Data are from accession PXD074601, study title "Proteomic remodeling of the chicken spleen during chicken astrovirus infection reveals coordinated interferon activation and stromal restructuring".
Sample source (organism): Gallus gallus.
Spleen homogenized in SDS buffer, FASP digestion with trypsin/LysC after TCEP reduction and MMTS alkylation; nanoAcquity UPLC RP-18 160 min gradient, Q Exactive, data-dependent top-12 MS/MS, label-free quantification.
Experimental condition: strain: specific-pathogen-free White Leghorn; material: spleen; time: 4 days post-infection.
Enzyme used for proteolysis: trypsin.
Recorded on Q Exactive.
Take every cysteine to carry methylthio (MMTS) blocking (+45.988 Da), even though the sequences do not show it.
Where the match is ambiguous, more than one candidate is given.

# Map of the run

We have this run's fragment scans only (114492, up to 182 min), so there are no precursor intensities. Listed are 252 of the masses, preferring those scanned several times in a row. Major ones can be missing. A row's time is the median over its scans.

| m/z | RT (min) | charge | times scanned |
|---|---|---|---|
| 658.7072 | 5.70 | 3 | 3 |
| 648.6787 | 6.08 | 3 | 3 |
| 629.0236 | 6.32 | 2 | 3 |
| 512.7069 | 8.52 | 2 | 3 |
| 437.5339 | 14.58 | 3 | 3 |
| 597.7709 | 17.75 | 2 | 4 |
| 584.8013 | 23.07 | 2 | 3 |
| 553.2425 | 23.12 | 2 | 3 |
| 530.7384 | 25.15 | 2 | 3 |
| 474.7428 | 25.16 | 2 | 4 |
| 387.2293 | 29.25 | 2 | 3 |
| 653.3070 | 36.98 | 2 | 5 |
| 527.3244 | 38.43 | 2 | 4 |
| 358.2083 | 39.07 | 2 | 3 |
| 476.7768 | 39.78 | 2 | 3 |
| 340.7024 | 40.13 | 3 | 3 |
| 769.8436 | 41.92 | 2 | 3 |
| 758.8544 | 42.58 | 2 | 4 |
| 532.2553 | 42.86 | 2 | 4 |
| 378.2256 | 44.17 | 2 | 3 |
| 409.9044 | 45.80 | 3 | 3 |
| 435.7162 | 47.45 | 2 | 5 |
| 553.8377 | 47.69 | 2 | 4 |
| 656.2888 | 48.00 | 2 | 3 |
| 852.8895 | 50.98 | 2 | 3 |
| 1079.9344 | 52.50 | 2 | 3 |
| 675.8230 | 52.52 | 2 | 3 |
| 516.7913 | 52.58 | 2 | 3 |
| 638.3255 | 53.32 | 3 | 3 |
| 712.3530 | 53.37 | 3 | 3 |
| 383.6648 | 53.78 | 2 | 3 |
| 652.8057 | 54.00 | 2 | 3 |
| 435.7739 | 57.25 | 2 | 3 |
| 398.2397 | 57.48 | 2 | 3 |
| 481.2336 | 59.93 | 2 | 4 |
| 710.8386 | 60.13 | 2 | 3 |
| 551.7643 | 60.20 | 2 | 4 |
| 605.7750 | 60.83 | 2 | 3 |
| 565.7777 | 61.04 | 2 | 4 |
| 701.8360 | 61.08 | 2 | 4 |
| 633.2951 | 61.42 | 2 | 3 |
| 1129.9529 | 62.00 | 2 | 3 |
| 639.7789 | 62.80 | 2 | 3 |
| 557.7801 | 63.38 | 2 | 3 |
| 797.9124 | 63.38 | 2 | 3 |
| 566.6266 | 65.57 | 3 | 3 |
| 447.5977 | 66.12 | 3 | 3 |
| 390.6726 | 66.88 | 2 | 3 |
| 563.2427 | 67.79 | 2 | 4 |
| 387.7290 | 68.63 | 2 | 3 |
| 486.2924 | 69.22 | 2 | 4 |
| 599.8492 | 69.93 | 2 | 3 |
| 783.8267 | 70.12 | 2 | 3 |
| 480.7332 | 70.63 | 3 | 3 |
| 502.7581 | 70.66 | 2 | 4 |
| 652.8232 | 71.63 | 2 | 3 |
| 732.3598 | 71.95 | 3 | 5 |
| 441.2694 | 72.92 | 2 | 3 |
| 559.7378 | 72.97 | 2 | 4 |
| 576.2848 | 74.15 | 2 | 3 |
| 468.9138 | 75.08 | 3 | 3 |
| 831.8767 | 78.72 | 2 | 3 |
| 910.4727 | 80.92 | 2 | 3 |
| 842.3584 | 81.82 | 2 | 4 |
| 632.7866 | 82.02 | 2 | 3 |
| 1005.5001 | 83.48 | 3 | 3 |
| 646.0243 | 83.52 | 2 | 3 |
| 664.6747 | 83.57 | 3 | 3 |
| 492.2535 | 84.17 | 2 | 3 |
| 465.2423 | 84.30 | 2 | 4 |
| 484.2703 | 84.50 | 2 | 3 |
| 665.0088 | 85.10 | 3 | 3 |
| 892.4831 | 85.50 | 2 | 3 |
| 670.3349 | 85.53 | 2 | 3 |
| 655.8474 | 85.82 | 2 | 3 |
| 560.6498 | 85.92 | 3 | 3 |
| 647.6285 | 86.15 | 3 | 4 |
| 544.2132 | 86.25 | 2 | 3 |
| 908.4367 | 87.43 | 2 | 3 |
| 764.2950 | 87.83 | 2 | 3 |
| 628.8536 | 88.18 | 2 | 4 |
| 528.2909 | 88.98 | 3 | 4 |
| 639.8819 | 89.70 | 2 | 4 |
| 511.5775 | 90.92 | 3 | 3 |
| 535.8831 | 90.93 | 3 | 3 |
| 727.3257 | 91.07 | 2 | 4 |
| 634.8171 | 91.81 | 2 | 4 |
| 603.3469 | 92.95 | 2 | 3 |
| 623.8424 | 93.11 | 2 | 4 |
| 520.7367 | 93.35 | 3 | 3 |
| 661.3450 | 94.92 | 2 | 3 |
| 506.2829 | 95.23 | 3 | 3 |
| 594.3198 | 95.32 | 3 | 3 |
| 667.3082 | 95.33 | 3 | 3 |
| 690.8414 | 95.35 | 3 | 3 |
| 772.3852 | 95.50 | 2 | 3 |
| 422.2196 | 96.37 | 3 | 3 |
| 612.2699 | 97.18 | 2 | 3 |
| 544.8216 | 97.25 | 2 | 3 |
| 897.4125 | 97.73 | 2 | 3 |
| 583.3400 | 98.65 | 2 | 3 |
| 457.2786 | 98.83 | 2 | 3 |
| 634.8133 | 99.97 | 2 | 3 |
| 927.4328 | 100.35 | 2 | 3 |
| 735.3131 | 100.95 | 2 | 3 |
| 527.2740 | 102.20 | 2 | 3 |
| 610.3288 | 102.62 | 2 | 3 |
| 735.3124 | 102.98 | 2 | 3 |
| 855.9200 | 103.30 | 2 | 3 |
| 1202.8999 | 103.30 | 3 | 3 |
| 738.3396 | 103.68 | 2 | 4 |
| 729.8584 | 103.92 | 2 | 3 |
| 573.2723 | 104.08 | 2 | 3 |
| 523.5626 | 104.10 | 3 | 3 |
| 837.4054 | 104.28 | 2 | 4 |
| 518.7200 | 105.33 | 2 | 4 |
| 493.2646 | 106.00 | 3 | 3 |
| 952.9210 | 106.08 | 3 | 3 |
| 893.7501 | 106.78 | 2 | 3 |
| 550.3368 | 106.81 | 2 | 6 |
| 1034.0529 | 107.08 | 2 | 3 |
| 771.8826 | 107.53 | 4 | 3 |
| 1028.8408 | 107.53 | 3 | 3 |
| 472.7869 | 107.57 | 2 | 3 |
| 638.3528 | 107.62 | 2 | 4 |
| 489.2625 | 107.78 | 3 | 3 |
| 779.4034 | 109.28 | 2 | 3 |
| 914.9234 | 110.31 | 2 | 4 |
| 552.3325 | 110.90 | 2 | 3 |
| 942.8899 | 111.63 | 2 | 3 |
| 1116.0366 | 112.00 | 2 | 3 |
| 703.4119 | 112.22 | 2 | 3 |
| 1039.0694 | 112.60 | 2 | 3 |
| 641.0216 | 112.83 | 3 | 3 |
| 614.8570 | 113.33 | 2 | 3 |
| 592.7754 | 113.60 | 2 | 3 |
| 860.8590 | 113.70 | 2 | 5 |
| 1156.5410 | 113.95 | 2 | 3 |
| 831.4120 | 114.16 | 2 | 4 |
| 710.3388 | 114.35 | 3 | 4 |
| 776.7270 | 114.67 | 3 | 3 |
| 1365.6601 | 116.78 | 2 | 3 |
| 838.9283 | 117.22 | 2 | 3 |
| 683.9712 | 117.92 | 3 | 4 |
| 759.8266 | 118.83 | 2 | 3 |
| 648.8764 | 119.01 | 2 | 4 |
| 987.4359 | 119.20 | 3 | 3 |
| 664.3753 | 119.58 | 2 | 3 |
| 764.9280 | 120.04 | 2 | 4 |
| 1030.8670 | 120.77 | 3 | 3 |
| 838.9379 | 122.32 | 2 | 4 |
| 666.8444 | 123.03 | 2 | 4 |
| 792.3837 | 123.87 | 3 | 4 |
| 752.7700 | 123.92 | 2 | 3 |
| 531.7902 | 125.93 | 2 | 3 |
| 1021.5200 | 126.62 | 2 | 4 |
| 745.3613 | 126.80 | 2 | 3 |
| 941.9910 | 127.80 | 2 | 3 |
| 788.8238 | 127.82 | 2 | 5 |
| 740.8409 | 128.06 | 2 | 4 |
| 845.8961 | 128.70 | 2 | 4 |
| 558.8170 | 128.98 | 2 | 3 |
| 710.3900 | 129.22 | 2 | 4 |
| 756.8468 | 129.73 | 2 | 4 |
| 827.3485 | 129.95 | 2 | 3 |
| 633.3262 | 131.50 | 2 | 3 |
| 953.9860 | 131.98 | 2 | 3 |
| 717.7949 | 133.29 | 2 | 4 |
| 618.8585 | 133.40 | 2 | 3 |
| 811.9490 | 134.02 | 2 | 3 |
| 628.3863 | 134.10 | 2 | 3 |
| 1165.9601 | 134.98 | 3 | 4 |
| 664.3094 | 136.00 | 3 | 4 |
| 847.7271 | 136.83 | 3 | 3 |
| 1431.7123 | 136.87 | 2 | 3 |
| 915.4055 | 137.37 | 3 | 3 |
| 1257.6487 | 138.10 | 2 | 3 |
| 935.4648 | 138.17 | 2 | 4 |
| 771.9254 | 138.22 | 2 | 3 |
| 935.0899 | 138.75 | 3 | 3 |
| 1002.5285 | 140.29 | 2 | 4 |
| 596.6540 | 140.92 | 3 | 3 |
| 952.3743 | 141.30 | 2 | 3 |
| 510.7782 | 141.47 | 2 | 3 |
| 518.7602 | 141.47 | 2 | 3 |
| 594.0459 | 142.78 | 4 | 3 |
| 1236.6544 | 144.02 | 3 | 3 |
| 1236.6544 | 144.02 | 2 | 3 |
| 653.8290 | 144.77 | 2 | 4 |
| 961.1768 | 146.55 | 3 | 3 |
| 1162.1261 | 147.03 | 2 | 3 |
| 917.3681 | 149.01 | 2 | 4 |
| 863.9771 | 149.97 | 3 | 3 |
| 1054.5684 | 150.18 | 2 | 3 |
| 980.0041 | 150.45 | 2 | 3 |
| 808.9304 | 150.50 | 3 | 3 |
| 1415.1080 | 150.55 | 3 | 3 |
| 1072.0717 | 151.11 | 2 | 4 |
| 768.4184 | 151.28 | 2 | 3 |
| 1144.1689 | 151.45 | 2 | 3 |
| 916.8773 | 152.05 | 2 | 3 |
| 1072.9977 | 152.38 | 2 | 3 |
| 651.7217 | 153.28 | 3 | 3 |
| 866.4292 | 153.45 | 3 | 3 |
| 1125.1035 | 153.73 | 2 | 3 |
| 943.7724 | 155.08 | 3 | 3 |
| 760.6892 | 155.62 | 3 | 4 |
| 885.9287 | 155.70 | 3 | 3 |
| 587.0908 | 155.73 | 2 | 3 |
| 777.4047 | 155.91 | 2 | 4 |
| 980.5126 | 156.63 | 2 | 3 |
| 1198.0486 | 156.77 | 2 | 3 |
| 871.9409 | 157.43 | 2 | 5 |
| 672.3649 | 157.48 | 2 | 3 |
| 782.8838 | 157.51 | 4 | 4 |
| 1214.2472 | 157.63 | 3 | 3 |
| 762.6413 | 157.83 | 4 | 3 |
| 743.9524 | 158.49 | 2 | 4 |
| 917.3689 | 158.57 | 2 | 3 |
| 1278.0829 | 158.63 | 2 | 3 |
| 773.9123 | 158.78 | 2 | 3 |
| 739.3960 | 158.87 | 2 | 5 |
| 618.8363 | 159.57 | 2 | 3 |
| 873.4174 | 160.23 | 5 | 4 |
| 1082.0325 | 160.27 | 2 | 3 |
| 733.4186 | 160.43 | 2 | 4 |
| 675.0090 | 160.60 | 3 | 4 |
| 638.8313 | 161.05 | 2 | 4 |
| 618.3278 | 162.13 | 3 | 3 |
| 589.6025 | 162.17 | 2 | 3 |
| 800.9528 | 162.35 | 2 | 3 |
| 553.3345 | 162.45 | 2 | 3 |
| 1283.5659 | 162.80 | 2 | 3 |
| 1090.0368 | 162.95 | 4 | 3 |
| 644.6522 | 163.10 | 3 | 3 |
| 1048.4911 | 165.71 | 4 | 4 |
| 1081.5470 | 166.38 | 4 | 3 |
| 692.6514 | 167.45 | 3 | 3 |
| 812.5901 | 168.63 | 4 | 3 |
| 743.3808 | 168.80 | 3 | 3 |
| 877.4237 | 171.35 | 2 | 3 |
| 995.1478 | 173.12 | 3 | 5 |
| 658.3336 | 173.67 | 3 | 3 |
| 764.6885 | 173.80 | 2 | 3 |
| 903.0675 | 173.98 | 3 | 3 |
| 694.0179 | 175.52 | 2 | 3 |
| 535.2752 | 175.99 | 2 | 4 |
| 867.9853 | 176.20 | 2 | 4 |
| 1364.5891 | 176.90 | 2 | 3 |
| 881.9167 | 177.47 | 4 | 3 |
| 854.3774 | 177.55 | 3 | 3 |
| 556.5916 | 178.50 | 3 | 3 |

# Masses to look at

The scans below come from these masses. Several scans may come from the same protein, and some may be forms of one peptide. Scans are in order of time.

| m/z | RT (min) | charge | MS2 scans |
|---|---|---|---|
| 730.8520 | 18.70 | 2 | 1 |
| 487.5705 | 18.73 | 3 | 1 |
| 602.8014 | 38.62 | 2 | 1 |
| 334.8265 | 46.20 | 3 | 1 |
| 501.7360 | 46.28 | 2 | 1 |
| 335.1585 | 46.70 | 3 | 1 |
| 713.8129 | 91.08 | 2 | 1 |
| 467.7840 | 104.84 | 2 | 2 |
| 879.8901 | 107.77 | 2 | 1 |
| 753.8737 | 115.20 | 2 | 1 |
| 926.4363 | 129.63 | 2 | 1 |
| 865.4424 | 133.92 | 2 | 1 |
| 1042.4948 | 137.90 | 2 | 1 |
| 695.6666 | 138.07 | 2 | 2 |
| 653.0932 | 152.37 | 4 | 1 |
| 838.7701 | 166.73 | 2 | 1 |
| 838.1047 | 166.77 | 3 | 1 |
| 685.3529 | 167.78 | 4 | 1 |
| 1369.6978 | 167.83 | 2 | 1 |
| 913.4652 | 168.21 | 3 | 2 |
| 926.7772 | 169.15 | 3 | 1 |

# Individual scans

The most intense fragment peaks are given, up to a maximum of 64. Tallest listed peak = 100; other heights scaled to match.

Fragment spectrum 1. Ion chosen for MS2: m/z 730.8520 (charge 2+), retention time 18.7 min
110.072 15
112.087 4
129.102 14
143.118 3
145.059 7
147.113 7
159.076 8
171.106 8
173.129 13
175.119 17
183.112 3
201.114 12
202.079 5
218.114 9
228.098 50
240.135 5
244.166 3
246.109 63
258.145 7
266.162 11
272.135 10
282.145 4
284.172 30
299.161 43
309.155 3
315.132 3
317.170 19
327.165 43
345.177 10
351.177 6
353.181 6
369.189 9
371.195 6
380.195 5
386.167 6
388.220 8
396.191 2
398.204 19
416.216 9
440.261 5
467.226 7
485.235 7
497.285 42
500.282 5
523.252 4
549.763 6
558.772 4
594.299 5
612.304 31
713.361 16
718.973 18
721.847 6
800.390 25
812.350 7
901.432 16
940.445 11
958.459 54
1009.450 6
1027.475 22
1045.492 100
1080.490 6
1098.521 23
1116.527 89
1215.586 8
Peak assignments: 147.113 y1 +K | 284.172 y2 +H | 440.261 y4 +GV | 497.285 y5 +G | 612.304 y6 +N[+0.9840] | 713.361 y7 +T | 800.390 y8 +S | 901.432 y9 +T | 958.459 y10 +G | 1045.492 y11 +S | 523.252 y11^2+ | 1116.527 y12 +A | 558.772 y12^2+ | 1215.586 y13 +V | 145.059 b2 +SG | 246.109 b3 +T | 345.177 b4 +V | 416.216 b5 +A | 129.102 y1-H2O | 266.162 y2-H2O | 940.445 y10-H2O | 1027.475 y11-H2O | 1098.521 y12-H2O | 549.763 y12-H2O^2+ | 228.098 b3-H2O | 327.165 b4-H2O | 398.204 b5-H2O | 485.235 b6-H2O | 218.114 a3 | 388.220 a5 | 721.847 prec-H2O^2+ | 159.076 GT internal | 240.135 GTV-H2O internal | 258.145 GTV internal | 351.177 GGVH internal | 110.072 Imm-H
Suggested sequence: SGTVASGTSTN[+0.9840]GGVHK, probability 99%
Protein: N(4)-(Beta-N-acetylglucosaminyl)-L-asparaginase (RCJMB04_18h19, Q5ZJG0)

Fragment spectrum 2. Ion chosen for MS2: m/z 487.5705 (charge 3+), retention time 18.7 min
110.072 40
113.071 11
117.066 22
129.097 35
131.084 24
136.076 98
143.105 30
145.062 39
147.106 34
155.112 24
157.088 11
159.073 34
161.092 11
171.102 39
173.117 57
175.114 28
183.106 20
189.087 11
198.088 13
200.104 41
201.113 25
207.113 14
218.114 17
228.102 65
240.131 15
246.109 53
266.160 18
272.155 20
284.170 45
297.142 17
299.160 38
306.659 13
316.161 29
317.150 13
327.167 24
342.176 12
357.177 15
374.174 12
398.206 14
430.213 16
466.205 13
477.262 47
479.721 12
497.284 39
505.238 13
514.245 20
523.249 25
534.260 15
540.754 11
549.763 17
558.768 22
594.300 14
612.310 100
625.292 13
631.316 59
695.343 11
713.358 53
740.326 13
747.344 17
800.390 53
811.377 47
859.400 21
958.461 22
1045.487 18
Same neutral mass as scan 1, in a different charge state and at about the same time. The peaks in common include that scan's y5, y6, y7, y8, y10, y11, y11^2+ and y12^2+.
Peak assignments: 284.170 y2 +HK | 497.284 y5 +GGV | 612.310 y6 +N[+0.9840] | 306.659 y6^2+ | 713.358 y7 +T | 800.390 y8 +S | 958.461 y10 +GT | 1045.487 y11 +S | 523.249 y11^2+ | 558.768 y12^2+ +A | 145.062 b2 +SG | 246.109 b3 +T | 266.160 y2-H2O | 695.343 y7-H2O | 514.245 y11-H2O^2+ | 549.763 y12-H2O^2+ | 327.167 b4-H2O | 398.206 b5-H2O | 117.066 a2 | 218.114 a3 | 110.072 Imm-H
Suggested sequence: SGTVASGTSTN[+0.9840]GGVHK, probability 99%
Protein: N(4)-(Beta-N-acetylglucosaminyl)-L-asparaginase (RCJMB04_18h19, Q5ZJG0)

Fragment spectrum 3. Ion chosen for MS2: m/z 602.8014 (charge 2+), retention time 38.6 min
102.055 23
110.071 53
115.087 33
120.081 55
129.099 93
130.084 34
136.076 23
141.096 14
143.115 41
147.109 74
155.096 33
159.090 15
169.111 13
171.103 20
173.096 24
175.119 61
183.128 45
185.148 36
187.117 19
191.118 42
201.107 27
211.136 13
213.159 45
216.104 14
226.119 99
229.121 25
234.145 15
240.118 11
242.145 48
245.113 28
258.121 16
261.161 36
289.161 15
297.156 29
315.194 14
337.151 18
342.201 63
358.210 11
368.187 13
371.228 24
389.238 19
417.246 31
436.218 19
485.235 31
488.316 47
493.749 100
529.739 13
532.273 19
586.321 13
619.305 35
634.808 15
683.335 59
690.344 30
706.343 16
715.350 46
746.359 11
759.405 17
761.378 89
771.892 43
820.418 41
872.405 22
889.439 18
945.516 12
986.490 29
Peak assignments: 417.246 y4 | 532.273 y5 +N[+0.9840] | 619.305 y6 +S | 690.344 y7 +A | 761.378 y8 +A | 889.439 y9 +Q | 986.490 y10 +P | 493.749 y10^2+ | 130.084 y1-NH3 | 872.405 y9-NH3 | 436.218 y9-H2O^2+ | 485.235 y10-NH3^2+ | 191.118 a2 | 297.156 PQA internal | 120.081 Imm-F
Suggested sequence: AFPQAASN[+0.9840]GVNK, probability 98%
Protein: palmitoyl-protein hydrolase (LYPLA2, A0A8V0YRM3)

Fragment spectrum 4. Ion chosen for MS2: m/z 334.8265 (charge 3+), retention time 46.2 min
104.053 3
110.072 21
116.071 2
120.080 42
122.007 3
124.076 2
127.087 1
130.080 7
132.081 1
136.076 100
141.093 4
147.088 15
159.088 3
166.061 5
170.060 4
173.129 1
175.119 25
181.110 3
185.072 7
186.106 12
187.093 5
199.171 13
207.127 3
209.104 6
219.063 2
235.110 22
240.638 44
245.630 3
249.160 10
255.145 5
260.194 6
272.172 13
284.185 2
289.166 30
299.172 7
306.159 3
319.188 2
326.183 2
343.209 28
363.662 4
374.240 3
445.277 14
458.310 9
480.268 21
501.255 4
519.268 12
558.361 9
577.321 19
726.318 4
Peak assignments: 175.119 y1 +R | 272.172 y2 +P | 343.209 y3 +A | 480.268 y4 +H | 240.638 y4^2+ | 577.321 y5 +P | 289.166 y5^2+ | 726.318 y6 +C | 363.662 y6^2+ | 255.145 y2-NH3 | 326.183 y3-NH3 | 249.160 a2 | 181.110 HA-CO internal | 209.104 HA internal | 306.159 PHA internal | 110.072 Imm-H | 136.076 Imm-Y
Suggested sequence: YICPHAPR, probability 99%
Protein: palmitoyl-protein hydrolase (LYPLA2, A0A8V0YRM3)

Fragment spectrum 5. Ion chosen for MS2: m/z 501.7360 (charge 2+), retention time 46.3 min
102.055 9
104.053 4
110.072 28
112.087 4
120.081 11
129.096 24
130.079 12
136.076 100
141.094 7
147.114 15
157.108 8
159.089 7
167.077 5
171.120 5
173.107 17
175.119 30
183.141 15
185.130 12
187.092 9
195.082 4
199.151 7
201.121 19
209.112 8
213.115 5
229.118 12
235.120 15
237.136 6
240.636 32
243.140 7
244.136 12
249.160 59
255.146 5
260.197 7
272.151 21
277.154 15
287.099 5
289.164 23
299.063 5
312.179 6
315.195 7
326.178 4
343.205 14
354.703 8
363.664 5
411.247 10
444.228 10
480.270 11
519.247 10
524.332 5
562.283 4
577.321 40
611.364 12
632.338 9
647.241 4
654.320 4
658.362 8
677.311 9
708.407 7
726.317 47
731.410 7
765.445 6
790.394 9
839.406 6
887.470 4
Same neutral mass as scan 4, in a different charge state and at about the same time. The peaks in common include that scan's y1, y3, y4, y4^2+, y5, y5^2+, y6 and y6^2+.
Peak assignments: 175.119 y1 +R | 343.205 y3 +AP | 480.270 y4 +H | 240.636 y4^2+ | 577.321 y5 +P | 289.164 y5^2+ | 726.317 y6 +C | 363.664 y6^2+ | 839.406 y7 +I | 277.154 b2 +YI | 157.108 y1-H2O | 255.146 y2-NH3 | 326.178 y3-NH3 | 249.160 a2 | 235.120 PH internal | 110.072 Imm-H | 112.087 Imm-R-NH3 | 136.076 Imm-Y
Suggested sequence: YICPHAPR, probability 99%
Protein: palmitoyl-protein hydrolase (LYPLA2, A0A8V0YRM3)

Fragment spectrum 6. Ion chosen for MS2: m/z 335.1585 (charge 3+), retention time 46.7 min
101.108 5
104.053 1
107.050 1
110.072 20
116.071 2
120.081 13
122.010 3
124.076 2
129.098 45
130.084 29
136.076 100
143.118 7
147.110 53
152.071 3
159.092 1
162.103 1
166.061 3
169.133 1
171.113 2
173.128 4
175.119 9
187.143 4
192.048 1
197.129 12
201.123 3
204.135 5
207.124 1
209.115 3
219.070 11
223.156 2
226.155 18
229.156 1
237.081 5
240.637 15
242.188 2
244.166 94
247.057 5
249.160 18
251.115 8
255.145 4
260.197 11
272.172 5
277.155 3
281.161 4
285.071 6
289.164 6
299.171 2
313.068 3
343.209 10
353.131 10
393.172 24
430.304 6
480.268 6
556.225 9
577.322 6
Peak assignments: 175.119 y1 +R | 272.172 y2 +P | 343.209 y3 +A | 480.268 y4 +H | 240.637 y4^2+ | 577.322 y5 +P | 289.164 y5^2+ | 277.155 b2 +YI | 255.145 y2-NH3 | 249.160 a2 | 110.072 Imm-H | 136.076 Imm-Y
Suggested sequence: YICPHAPR via the M+1 peak, probability 85%
Protein: palmitoyl-protein hydrolase (LYPLA2, A0A8V0YRM3)

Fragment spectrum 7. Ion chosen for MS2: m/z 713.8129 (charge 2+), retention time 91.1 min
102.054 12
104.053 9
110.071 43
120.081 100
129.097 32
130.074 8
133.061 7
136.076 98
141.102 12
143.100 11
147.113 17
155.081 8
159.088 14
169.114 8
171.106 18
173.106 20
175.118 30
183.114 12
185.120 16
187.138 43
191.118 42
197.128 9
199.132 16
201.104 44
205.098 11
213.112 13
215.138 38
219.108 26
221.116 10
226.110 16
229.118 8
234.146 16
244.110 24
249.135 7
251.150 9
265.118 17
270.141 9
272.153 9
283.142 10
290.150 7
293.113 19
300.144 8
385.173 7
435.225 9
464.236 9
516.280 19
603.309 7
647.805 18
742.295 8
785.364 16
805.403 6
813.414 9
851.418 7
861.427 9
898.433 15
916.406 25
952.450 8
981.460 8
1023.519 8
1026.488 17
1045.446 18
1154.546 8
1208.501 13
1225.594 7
Peak assignments: 147.113 y1 +K | 234.146 y2 +S | 464.236 y4 +TE | 785.364 y7 +SSF | 916.406 y8 +M | 1045.446 y9 +E | 1208.501 y10 +Y | 201.104 b2-H2O | 191.118 a2 | 102.054 Imm-E | 104.053 Imm-M | 120.081 Imm-F | 136.076 Imm-Y
Suggested sequence: AFYEMSSFTESK, probability 99%
Protein: Phosphoinositide phospholipase C (PLCD1, A0A8V1A5Y9)

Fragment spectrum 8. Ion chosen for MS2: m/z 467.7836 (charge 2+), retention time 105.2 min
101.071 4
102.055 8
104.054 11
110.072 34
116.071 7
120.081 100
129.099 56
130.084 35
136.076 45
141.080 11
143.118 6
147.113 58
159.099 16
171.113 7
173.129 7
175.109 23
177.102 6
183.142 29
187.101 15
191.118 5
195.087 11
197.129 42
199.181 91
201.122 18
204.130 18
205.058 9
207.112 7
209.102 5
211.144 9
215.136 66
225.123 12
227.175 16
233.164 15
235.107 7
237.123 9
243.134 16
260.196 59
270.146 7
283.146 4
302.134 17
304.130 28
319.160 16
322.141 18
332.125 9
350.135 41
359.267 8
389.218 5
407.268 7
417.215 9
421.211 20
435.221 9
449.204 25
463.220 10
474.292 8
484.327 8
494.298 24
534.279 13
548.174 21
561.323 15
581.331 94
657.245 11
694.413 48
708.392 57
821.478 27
Peak assignments: 147.113 y1 +K | 260.196 y2 +I | 359.267 y3 +V | 474.292 y4 +D | 561.323 y5 +S | 708.392 y6 +F | 821.478 y7 +L | 227.175 b2 +IL | 130.084 y1-NH3 | 199.181 a2 | 302.134 SDV internal | 332.125 FSD-H2O internal | 350.135 FSD internal | 449.204 FSDV internal | 463.220 LFSD internal | 120.081 Imm-F
Suggested sequence: ILFSDVIK, probability 99%
Protein: Phosphoinositide phospholipase C (PLCD1, A0A8V1A5Y9)

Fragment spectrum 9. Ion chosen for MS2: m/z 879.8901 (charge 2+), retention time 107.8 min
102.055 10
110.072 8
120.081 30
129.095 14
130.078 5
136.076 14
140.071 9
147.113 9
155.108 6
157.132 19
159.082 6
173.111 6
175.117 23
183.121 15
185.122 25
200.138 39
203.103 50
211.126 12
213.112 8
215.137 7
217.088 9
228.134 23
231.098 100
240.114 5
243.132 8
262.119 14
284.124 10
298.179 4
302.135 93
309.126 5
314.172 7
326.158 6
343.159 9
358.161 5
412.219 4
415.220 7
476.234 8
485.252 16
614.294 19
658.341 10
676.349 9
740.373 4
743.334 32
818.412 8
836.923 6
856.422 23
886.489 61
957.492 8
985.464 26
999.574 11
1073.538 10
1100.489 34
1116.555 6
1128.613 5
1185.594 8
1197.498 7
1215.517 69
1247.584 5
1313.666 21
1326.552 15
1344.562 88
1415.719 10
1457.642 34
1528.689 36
Peak assignments: 175.117 y1 +R | 485.252 y3 +FY | 614.294 y4 +E | 743.334 y5 +E | 856.422 y6 +I | 985.464 y7 +E | 1100.489 y8 +D | 1215.517 y9 +D | 1344.562 y10 +E | 1457.642 y11 +L | 1528.689 y12 +A | 231.098 b2 +TE | 302.135 b3 +A | 415.220 b4 +L | 1197.498 y9-H2O | 1326.552 y10-H2O | 284.124 b3-H2O | 203.103 a2 | 215.137 LE-CO internal | 243.132 LE internal | 314.172 EAL internal | 358.161 LED internal | 102.055 Imm-E | 120.081 Imm-F | 136.076 Imm-Y
Suggested sequence: TEALEDDEIEEFYR, probability 99%
Protein: Phosphoinositide phospholipase C (PLCD1, A0A8V1A5Y9)

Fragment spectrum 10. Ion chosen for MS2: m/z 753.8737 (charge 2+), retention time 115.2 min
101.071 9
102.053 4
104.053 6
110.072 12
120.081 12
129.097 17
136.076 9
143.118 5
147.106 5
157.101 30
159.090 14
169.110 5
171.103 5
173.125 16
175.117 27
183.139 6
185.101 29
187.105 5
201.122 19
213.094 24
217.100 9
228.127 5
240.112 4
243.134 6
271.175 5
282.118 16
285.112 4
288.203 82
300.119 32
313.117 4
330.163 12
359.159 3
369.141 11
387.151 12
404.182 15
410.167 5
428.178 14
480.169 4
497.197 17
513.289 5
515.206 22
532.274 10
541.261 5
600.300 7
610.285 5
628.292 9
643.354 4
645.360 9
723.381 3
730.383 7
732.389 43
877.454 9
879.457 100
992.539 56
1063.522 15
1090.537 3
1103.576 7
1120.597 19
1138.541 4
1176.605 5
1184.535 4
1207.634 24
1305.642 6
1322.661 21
Peak assignments: 175.117 y1 +R | 288.203 y2 +I | 532.274 y4 +ED | 645.360 y5 +I | 732.389 y6 +S | 879.457 y7 +F | 992.539 y8 +I | 1120.597 y9 +Q | 1207.634 y10 +S | 1322.661 y11 +D | 300.119 b3 +SPD | 387.151 b4 +S | 515.206 b5 +Q | 628.292 b6 +I | 271.175 y2-NH3 | 1103.576 y9-NH3 | 1305.642 y11-NH3 | 369.141 b4-H2O | 497.197 b5-H2O | 610.285 b6-H2O | 359.159 a4 | 600.300 a6 | 201.122 SI internal | 243.134 IE internal | 428.178 PDSQ internal | 541.261 PDSQI internal | 101.071 Imm-Q | 120.081 Imm-F
Suggested sequence: SPDSQIFSIEDIR, probability 99%
Protein: Phosphoinositide phospholipase C (PLCD1, A0A8V1A5Y9)

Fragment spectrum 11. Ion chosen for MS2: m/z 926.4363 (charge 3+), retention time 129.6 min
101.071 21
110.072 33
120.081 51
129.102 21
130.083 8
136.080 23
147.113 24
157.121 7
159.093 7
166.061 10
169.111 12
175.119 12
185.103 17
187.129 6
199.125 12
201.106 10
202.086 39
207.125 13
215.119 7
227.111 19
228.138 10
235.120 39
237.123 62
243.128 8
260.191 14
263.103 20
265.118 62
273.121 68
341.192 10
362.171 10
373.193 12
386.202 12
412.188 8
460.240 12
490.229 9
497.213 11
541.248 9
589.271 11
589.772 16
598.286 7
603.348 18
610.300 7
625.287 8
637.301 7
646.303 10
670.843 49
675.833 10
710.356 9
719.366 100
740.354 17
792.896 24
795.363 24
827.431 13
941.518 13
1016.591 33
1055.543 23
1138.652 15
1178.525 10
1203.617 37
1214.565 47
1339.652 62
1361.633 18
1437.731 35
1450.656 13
Peak assignments: none
Suggested sequence: unassigned

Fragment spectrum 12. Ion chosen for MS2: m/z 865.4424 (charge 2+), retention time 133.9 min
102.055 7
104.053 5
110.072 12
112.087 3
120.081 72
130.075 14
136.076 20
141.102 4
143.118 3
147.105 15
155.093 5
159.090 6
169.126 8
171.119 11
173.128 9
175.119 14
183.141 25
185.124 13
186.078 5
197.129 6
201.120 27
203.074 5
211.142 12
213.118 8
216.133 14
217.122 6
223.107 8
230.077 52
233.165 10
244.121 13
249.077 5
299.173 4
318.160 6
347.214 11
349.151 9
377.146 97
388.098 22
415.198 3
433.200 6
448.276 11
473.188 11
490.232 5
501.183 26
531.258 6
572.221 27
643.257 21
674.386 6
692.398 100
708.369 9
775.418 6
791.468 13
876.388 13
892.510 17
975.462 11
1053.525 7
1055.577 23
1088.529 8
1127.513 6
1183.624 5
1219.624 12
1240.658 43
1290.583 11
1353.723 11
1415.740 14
Peak assignments: 448.276 y4 | 692.398 y6 +PF | 791.468 y7 +V | 892.510 y8 +T | 1055.577 y9 +Y | 1183.624 y10 +Q | 1240.658 y11 +G | 230.077 b2 +ND | 377.146 b3 +F | 490.232 b4 +I | 674.386 y6-H2O | 349.151 a3 | 197.129 VP internal | 299.173 IGQ internal | 120.081 Imm-F | 136.076 Imm-Y
Suggested sequence: NDFIGQYTVPFTSLK, probability 99%
Protein: Phosphoinositide phospholipase C (PLCD1, A0A8V1A5Y9)

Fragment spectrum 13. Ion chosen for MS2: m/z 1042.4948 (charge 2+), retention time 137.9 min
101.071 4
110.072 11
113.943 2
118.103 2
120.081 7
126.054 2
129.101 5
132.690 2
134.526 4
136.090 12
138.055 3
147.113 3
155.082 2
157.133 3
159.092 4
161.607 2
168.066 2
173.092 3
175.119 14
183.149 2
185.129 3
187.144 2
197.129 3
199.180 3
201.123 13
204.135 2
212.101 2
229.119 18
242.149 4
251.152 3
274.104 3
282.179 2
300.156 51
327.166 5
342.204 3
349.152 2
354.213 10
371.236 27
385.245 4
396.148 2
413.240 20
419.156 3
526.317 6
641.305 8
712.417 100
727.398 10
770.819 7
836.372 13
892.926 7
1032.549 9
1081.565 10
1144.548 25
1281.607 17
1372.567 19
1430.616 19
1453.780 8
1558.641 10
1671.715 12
Peak assignments: 175.119 y1 +R | 371.236 y3 +PV | 712.417 y6 +PMI | 1144.548 y10 | 1281.607 y11 +H | 641.305 y11^2+ | 1430.616 y12 +C | 1558.641 y13 +Q | 836.372 y14^2+ +L | 892.926 y15^2+ +I | 229.119 b2 +DI | 300.156 b3 +A | 413.240 b4 +I | 526.317 b5 +L | 1372.567 b12 | 354.213 y3-NH3 | 770.819 y13-H2O^2+ | 201.123 a2 | 385.245 a4 | 157.133 IA-CO internal | 185.129 IA internal | 197.129 PV internal | 242.149 LQ internal | 101.071 Imm-Q | 110.072 Imm-H
Suggested sequence: DIAILQCHGEMDPMIPVR, probability 99%
Protein: palmitoyl-protein hydrolase (LYPLA2, A0A8V0YRM3)

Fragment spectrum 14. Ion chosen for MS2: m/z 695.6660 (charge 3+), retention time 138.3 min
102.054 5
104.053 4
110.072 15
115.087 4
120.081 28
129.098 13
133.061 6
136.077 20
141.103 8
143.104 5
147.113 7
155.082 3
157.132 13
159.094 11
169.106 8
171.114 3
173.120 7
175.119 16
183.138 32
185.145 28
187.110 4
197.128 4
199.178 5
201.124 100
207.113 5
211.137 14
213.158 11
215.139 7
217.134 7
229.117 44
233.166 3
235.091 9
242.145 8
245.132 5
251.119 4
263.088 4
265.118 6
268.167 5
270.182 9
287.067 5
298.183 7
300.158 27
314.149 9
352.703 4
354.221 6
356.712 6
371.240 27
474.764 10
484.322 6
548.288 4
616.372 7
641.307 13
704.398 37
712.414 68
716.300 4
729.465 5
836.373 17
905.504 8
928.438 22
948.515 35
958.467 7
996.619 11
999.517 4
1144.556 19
Peak assignments: 175.119 y1 +R | 371.240 y3 +PV | 484.322 y4 +I | 712.414 y6 +PM | 356.712 y6^2+ | 958.467 y8 +MD | 1144.556 y10 +GE | 641.307 y11^2+ +H | 836.373 y14^2+ +LQC | 928.438 y16^2+ +AI | 229.117 b2 +DI | 300.158 b3 +A | 201.124 a2 | 197.128 PV internal | 245.132 MI internal | 102.054 Imm-E | 104.053 Imm-M | 110.072 Imm-H
Suggested sequence: DIAILQCHGEMDPMIPVR via the M+1 peak, probability 99%
Protein: palmitoyl-protein hydrolase (LYPLA2, A0A8V0YRM3)

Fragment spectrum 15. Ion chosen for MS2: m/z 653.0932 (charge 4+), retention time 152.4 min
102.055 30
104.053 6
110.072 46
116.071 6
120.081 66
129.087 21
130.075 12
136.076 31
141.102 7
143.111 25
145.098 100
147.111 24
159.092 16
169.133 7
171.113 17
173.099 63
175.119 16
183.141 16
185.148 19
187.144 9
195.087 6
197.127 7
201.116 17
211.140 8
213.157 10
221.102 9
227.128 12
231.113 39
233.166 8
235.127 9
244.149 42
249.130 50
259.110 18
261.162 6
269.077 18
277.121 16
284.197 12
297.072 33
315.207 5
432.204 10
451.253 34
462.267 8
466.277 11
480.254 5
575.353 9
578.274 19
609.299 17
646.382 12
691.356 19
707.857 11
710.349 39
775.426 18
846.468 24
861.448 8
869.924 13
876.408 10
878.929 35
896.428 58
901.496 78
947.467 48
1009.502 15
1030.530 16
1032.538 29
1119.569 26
Peak assignments: 175.119 y1 +R | 462.267 y4 +SSI | 575.353 y5 +L | 646.382 y6 +A | 775.426 y7 +E | 846.468 y8 +A | 1032.538 y9 +W | 1119.569 y10 +S | 707.857 y13^2+ +TGH | 878.929 y17^2+ | 947.467 y18^2+ +H | 869.924 y17-H2O^2+ | 145.098 a2 | 284.197 AVI internal | 102.055 Imm-E | 110.072 Imm-H | 120.081 Imm-F | 159.092 Imm-W
Suggested sequence: TAAVIFLHGLGDTGHSWAEALSSIR, probability 90%
Protein: palmitoyl-protein hydrolase (LYPLA2, A0A8V0YRM3)

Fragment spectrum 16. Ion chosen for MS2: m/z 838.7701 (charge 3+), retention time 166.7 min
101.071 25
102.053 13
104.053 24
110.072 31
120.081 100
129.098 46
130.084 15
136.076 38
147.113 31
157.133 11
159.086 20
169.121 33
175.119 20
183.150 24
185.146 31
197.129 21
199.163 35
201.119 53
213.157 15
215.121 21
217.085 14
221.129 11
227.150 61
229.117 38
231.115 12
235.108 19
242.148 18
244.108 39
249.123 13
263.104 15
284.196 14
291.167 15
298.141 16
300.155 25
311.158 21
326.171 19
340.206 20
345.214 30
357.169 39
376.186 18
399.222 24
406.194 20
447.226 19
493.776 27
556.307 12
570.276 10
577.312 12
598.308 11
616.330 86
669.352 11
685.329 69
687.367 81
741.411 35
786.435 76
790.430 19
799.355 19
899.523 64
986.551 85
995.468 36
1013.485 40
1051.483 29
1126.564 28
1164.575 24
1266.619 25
Peak assignments: 147.113 y1 +K | 291.167 y3 +GS | 406.194 y4 +D | 616.330 y6 +PI | 687.367 y7 +A | 786.435 y8 +V | 899.523 y9 +L | 231.115 b2 +VM | 799.355 b7 | 1013.485 b9 +TI | 1126.564 b10 +L | 685.329 b12^2+ +QD | 130.084 y1-NH3 | 598.308 y6-H2O | 300.155 y6-NH3^2+ | 669.352 y7-H2O | 741.411 y14-H2O^2+ | 995.468 b9-H2O | 284.196 LVA internal | 326.171 PID internal | 447.226 MTTI internal | 101.071 Imm-Q | 104.053 Imm-M | 110.072 Imm-H
Suggested sequence: VMAQHMTTILQDMLLVAPIDGSK via the M+2 peak, probability 98%
Protein: Phosphoinositide phospholipase C (PLCD1, A0A8V1A5Y9)

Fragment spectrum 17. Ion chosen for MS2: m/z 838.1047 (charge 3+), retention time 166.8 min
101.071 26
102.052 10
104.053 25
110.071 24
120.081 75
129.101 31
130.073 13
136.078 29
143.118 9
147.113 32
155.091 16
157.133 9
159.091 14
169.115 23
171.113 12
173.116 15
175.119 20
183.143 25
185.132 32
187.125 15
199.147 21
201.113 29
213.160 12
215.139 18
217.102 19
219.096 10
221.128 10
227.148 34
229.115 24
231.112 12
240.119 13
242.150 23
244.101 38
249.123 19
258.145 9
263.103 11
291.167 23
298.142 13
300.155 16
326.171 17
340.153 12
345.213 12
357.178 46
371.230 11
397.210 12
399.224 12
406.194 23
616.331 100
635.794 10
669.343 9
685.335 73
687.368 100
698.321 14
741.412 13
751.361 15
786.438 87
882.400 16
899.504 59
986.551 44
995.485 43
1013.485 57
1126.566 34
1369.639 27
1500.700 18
Peak assignments: 147.113 y1 +K | 291.167 y3 +GS | 406.194 y4 +D | 616.331 y6 +PI | 687.368 y7 +A | 786.438 y8 +V | 1013.485 b9 | 1126.566 b10 +L | 685.335 b12^2+ +QD | 1500.700 b13 +M | 129.101 y1-H2O | 300.155 y6-NH3^2+ | 741.412 y14-H2O^2+ | 882.400 b8-H2O | 995.485 b9-H2O | 143.118 VA-CO internal | 171.113 VA internal | 213.160 LV internal | 215.139 TI internal | 242.150 LQ internal | 326.171 PID internal | 357.178 LQD internal | 397.210 APID internal | 101.071 Imm-Q | 104.053 Imm-M | 110.071 Imm-H
Suggested sequence: VMAQHMTTILQDMLLVAPIDGSK, probability 99%
Protein: Phosphoinositide phospholipase C (PLCD1, A0A8V1A5Y9)

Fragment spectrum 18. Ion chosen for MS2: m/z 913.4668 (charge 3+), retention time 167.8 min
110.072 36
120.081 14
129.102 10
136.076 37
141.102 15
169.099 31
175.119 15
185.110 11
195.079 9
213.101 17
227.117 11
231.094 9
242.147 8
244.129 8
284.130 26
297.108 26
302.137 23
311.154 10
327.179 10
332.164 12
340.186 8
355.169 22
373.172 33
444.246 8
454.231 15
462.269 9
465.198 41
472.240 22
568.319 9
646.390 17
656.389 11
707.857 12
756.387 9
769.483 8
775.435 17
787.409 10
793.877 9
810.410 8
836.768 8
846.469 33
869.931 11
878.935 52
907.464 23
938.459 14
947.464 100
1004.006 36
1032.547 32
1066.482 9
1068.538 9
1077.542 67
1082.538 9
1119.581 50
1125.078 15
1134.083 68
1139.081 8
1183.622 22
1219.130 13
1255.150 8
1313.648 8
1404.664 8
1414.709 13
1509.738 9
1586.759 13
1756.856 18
Against scan 15, the neutral mass is about 129.03 Da heavier. Shared peaks include that scan's y6, y7, y8, y9, y10, y13^2+, y17^2+ and y18^2+.
Peak assignments: 175.119 y1 +R | 462.269 y4 +SSI | 646.390 y6 +AL | 775.435 y7 +E | 846.469 y8 +A | 1032.547 y9 +W | 1119.581 y10 +S | 1414.709 y13 +TGH | 707.857 y13^2+ | 1586.759 y15 +GD | 793.877 y15^2+ | 1756.856 y17 +GL | 878.935 y17^2+ | 947.464 y18^2+ +H | 1004.006 y19^2+ +L | 1077.542 y20^2+ +F | 1134.083 y21^2+ +I | 1183.622 y22^2+ +V | 1219.130 y23^2+ +A | 836.768 y24^3+ +A | 231.094 b2 +ET | 302.137 b3 +A | 373.172 b4 +A | 472.240 b5 +V | 810.410 b16^2+ | 869.931 y17-H2O^2+ | 938.459 y18-H2O^2+ | 1068.538 y20-H2O^2+ | 1125.078 y21-H2O^2+ | 454.231 b5-H2O | 444.246 a5 | 907.464 prec-H2O^3+ | 244.129 TAA internal | 110.072 Imm-H | 120.081 Imm-F
Suggested sequence: ETAAVIFLHGLGDTGHSWAEALSSIR, probability 99%
Protein: palmitoyl-protein hydrolase (LYPLA2, A0A8V0YRM3)

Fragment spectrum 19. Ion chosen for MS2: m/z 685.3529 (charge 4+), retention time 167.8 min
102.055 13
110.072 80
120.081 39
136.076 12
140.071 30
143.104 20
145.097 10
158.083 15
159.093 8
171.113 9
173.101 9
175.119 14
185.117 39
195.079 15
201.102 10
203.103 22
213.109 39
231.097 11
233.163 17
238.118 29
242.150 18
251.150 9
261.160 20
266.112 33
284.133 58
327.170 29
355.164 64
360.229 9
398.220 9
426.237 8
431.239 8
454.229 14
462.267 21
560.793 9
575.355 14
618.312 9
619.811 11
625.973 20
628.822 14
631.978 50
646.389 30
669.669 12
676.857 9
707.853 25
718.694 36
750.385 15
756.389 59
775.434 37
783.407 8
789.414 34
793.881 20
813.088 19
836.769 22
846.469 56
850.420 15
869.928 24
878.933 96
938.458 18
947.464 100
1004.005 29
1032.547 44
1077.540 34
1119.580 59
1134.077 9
Same neutral mass as scan 18, at another charge and at about the same time. Shared peaks include that scan's y13^2+, y15^2+, y17^2+, y18^2+, y19^2+, y20^2+, y21^2+ and y24^3+.
Peak assignments: 175.119 y1 +R | 462.267 y4 +SSI | 575.355 y5 +L | 646.389 y6 +A | 775.434 y7 +E | 846.469 y8 +A | 1032.547 y9 +W | 1119.580 y10 +S | 628.822 y11^2+ +H | 707.853 y13^2+ +TG | 793.881 y15^2+ +GD | 850.420 y16^2+ +L | 878.933 y17^2+ +G | 947.464 y18^2+ +H | 631.978 y18^3+ | 1004.005 y19^2+ +L | 669.669 y19^3+ | 1077.540 y20^2+ +F | 718.694 y20^3+ | 1134.077 y21^2+ +I | 756.389 y21^3+ | 789.414 y22^3+ +V | 813.088 y23^3+ +A | 836.769 y24^3+ +A | 231.097 b2 +ET | 619.811 y11-H2O^2+ | 869.928 y17-H2O^2+ | 938.458 y18-H2O^2+ | 355.164 b4-H2O | 454.229 b5-H2O | 102.055 a1 | 203.103 a2 | 171.113 AV internal | 233.163 IF-CO internal | 242.150 AAV internal | 251.150 LH internal | 261.160 IF internal | 360.229 VIF internal | 398.220 FLH internal | 110.072 Imm-H | 120.081 Imm-F | 159.093 Imm-W
Suggested sequence: ETAAVIFLHGLGDTGHSWAEALSSIR, probability 99%
Protein: palmitoyl-protein hydrolase (LYPLA2, A0A8V0YRM3)

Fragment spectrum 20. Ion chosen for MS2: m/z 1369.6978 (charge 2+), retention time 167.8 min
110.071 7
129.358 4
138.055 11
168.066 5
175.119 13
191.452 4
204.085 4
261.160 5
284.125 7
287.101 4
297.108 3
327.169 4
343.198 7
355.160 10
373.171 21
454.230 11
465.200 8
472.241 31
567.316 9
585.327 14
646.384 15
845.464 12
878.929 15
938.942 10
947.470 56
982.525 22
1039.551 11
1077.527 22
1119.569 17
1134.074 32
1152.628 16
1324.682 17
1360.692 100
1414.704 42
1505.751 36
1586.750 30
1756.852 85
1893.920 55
The same neutral mass as scan 19, in a different charge state and at about the same time. The peaks in common include scan 19's y1, y6, y10, y17^2+, y18^2+, y20^2+ and y21^2+.
Peak assignments: 175.119 y1 +R | 646.384 y6 | 1119.569 y10 | 1414.704 y13 +TGH | 1586.750 y15 +GD | 1756.852 y17 +GL | 878.929 y17^2+ | 1893.920 y18 +H | 947.470 y18^2+ | 1077.527 y20^2+ +FL | 1134.074 y21^2+ +I | 373.171 b4 | 472.241 b5 +V | 585.327 b6 +I | 845.464 b8 +FL | 982.525 b9 +H | 1039.551 b10 +G | 1152.628 b11 +L | 1324.682 b13 +GD | 938.942 y18-NH3^2+ | 284.125 b3-H2O | 355.160 b4-H2O | 454.230 b5-H2O | 567.316 b6-H2O | 1360.692 prec-H2O^2+ | 261.160 IF internal | 343.198 TAAV internal | 110.071 Imm-H
Suggested sequence: ETAAVIFLHGLGDTGHSWAEALSSIR, probability 90%
Protein: palmitoyl-protein hydrolase (LYPLA2, A0A8V0YRM3)

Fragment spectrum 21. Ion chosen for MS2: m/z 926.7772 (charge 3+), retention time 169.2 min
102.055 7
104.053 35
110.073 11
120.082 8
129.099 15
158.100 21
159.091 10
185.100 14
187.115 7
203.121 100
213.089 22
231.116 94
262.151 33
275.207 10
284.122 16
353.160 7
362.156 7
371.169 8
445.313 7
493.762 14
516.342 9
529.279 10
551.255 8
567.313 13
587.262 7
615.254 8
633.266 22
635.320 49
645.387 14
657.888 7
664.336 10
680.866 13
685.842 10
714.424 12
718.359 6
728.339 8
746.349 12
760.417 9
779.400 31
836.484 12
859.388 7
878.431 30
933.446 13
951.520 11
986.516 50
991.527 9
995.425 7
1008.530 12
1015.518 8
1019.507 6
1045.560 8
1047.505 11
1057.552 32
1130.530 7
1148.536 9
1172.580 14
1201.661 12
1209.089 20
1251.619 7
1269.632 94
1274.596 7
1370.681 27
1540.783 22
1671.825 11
Peak assignments: 275.207 y2 +KK | 445.313 y4 +GI | 645.387 y6 +EA | 760.417 y7 +D | 986.516 y9 +PE | 493.762 y9^2+ | 1057.552 y10 +A | 529.279 y10^2+ | 1172.580 y11 +D | 1269.632 y12 +P | 635.320 y12^2+ | 1370.681 y13 +T | 685.842 y13^2+ | 1540.783 y15 +GL | 1671.825 y16 +M | 1209.089 y22^2+ | 231.116 b2 +MV | 362.156 b3 +M | 1251.619 y12-H2O | 203.121 a2 | 213.089 PD internal | 284.122 PDA internal | 353.160 PSW-H2O internal | 371.169 PSW internal | 633.266 PSWFD internal | 746.349 PSWFDL internal | 102.055 Imm-E | 104.053 Imm-M | 120.082 Imm-F | 159.091 Imm-W
Suggested sequence: MVMPSWFDLMGLTPDAPEDEAGIKK, probability 99%
Protein: palmitoyl-protein hydrolase (LYPLA2, A0A8V0YRM3)

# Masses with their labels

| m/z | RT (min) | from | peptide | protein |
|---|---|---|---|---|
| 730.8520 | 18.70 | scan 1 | SGTVASGTSTN[+0.9840]GGVHK | N(4)-(Beta-N-acetylglucosaminyl)-L-asparaginase (Q5ZJG0) |
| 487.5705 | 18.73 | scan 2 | SGTVASGTSTN[+0.9840]GGVHK | N(4)-(Beta-N-acetylglucosaminyl)-L-asparaginase (Q5ZJG0) |
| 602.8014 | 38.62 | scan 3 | AFPQAASN[+0.9840]GVNK | LYPLA2 |
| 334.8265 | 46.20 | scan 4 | YICPHAPR | LYPLA2 |
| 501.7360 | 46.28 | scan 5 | YICPHAPR | LYPLA2 |
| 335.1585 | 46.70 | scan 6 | YICPHAPR via the M+1 peak | LYPLA2 |
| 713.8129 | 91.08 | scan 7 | AFYEMSSFTESK | PLCD1 |
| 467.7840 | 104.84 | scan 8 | ILFSDVIK | PLCD1 |
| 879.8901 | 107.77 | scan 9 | TEALEDDEIEEFYR | PLCD1 |
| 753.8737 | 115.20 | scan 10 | SPDSQIFSIEDIR | PLCD1 |
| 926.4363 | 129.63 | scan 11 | unknown | - |
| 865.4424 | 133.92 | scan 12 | NDFIGQYTVPFTSLK | PLCD1 |
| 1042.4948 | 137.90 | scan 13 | DIAILQCHGEMDPMIPVR | LYPLA2 |
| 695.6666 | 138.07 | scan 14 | DIAILQCHGEMDPMIPVR via the M+1 peak | LYPLA2 |
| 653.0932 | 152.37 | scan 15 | TAAVIFLHGLGDTGHSWAEALSSIR | LYPLA2 |
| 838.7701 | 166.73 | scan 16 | VMAQHMTTILQDMLLVAPIDGSK via the M+2 peak | PLCD1 |
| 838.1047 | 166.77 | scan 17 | VMAQHMTTILQDMLLVAPIDGSK | PLCD1 |
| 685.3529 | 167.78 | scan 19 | ETAAVIFLHGLGDTGHSWAEALSSIR | LYPLA2 |
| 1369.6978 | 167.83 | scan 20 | ETAAVIFLHGLGDTGHSWAEALSSIR | LYPLA2 |
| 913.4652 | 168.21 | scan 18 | ETAAVIFLHGLGDTGHSWAEALSSIR | LYPLA2 |
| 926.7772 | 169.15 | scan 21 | MVMPSWFDLMGLTPDAPEDEAGIKK | LYPLA2 |

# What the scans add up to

- Scans 3, 4, 5, 6, 13, 14, 15, 18, 19, 20 and 21: 6 peptides of palmitoyl-protein hydrolase (LYPLA2, A0A8V0YRM3). These scans cover residues 23-48, 54-61, 70-94 and 154-183 of its 213 residues.
- Scans 7, 8, 9, 10, 12, 16 and 17: 6 peptides of Phosphoinositide phospholipase C (PLCD1, A0A8V1A5Y9). These scans cover residues 127-139, 259-272, 429-436, 465-487, 583-594 and 780-794 of its 825 residues.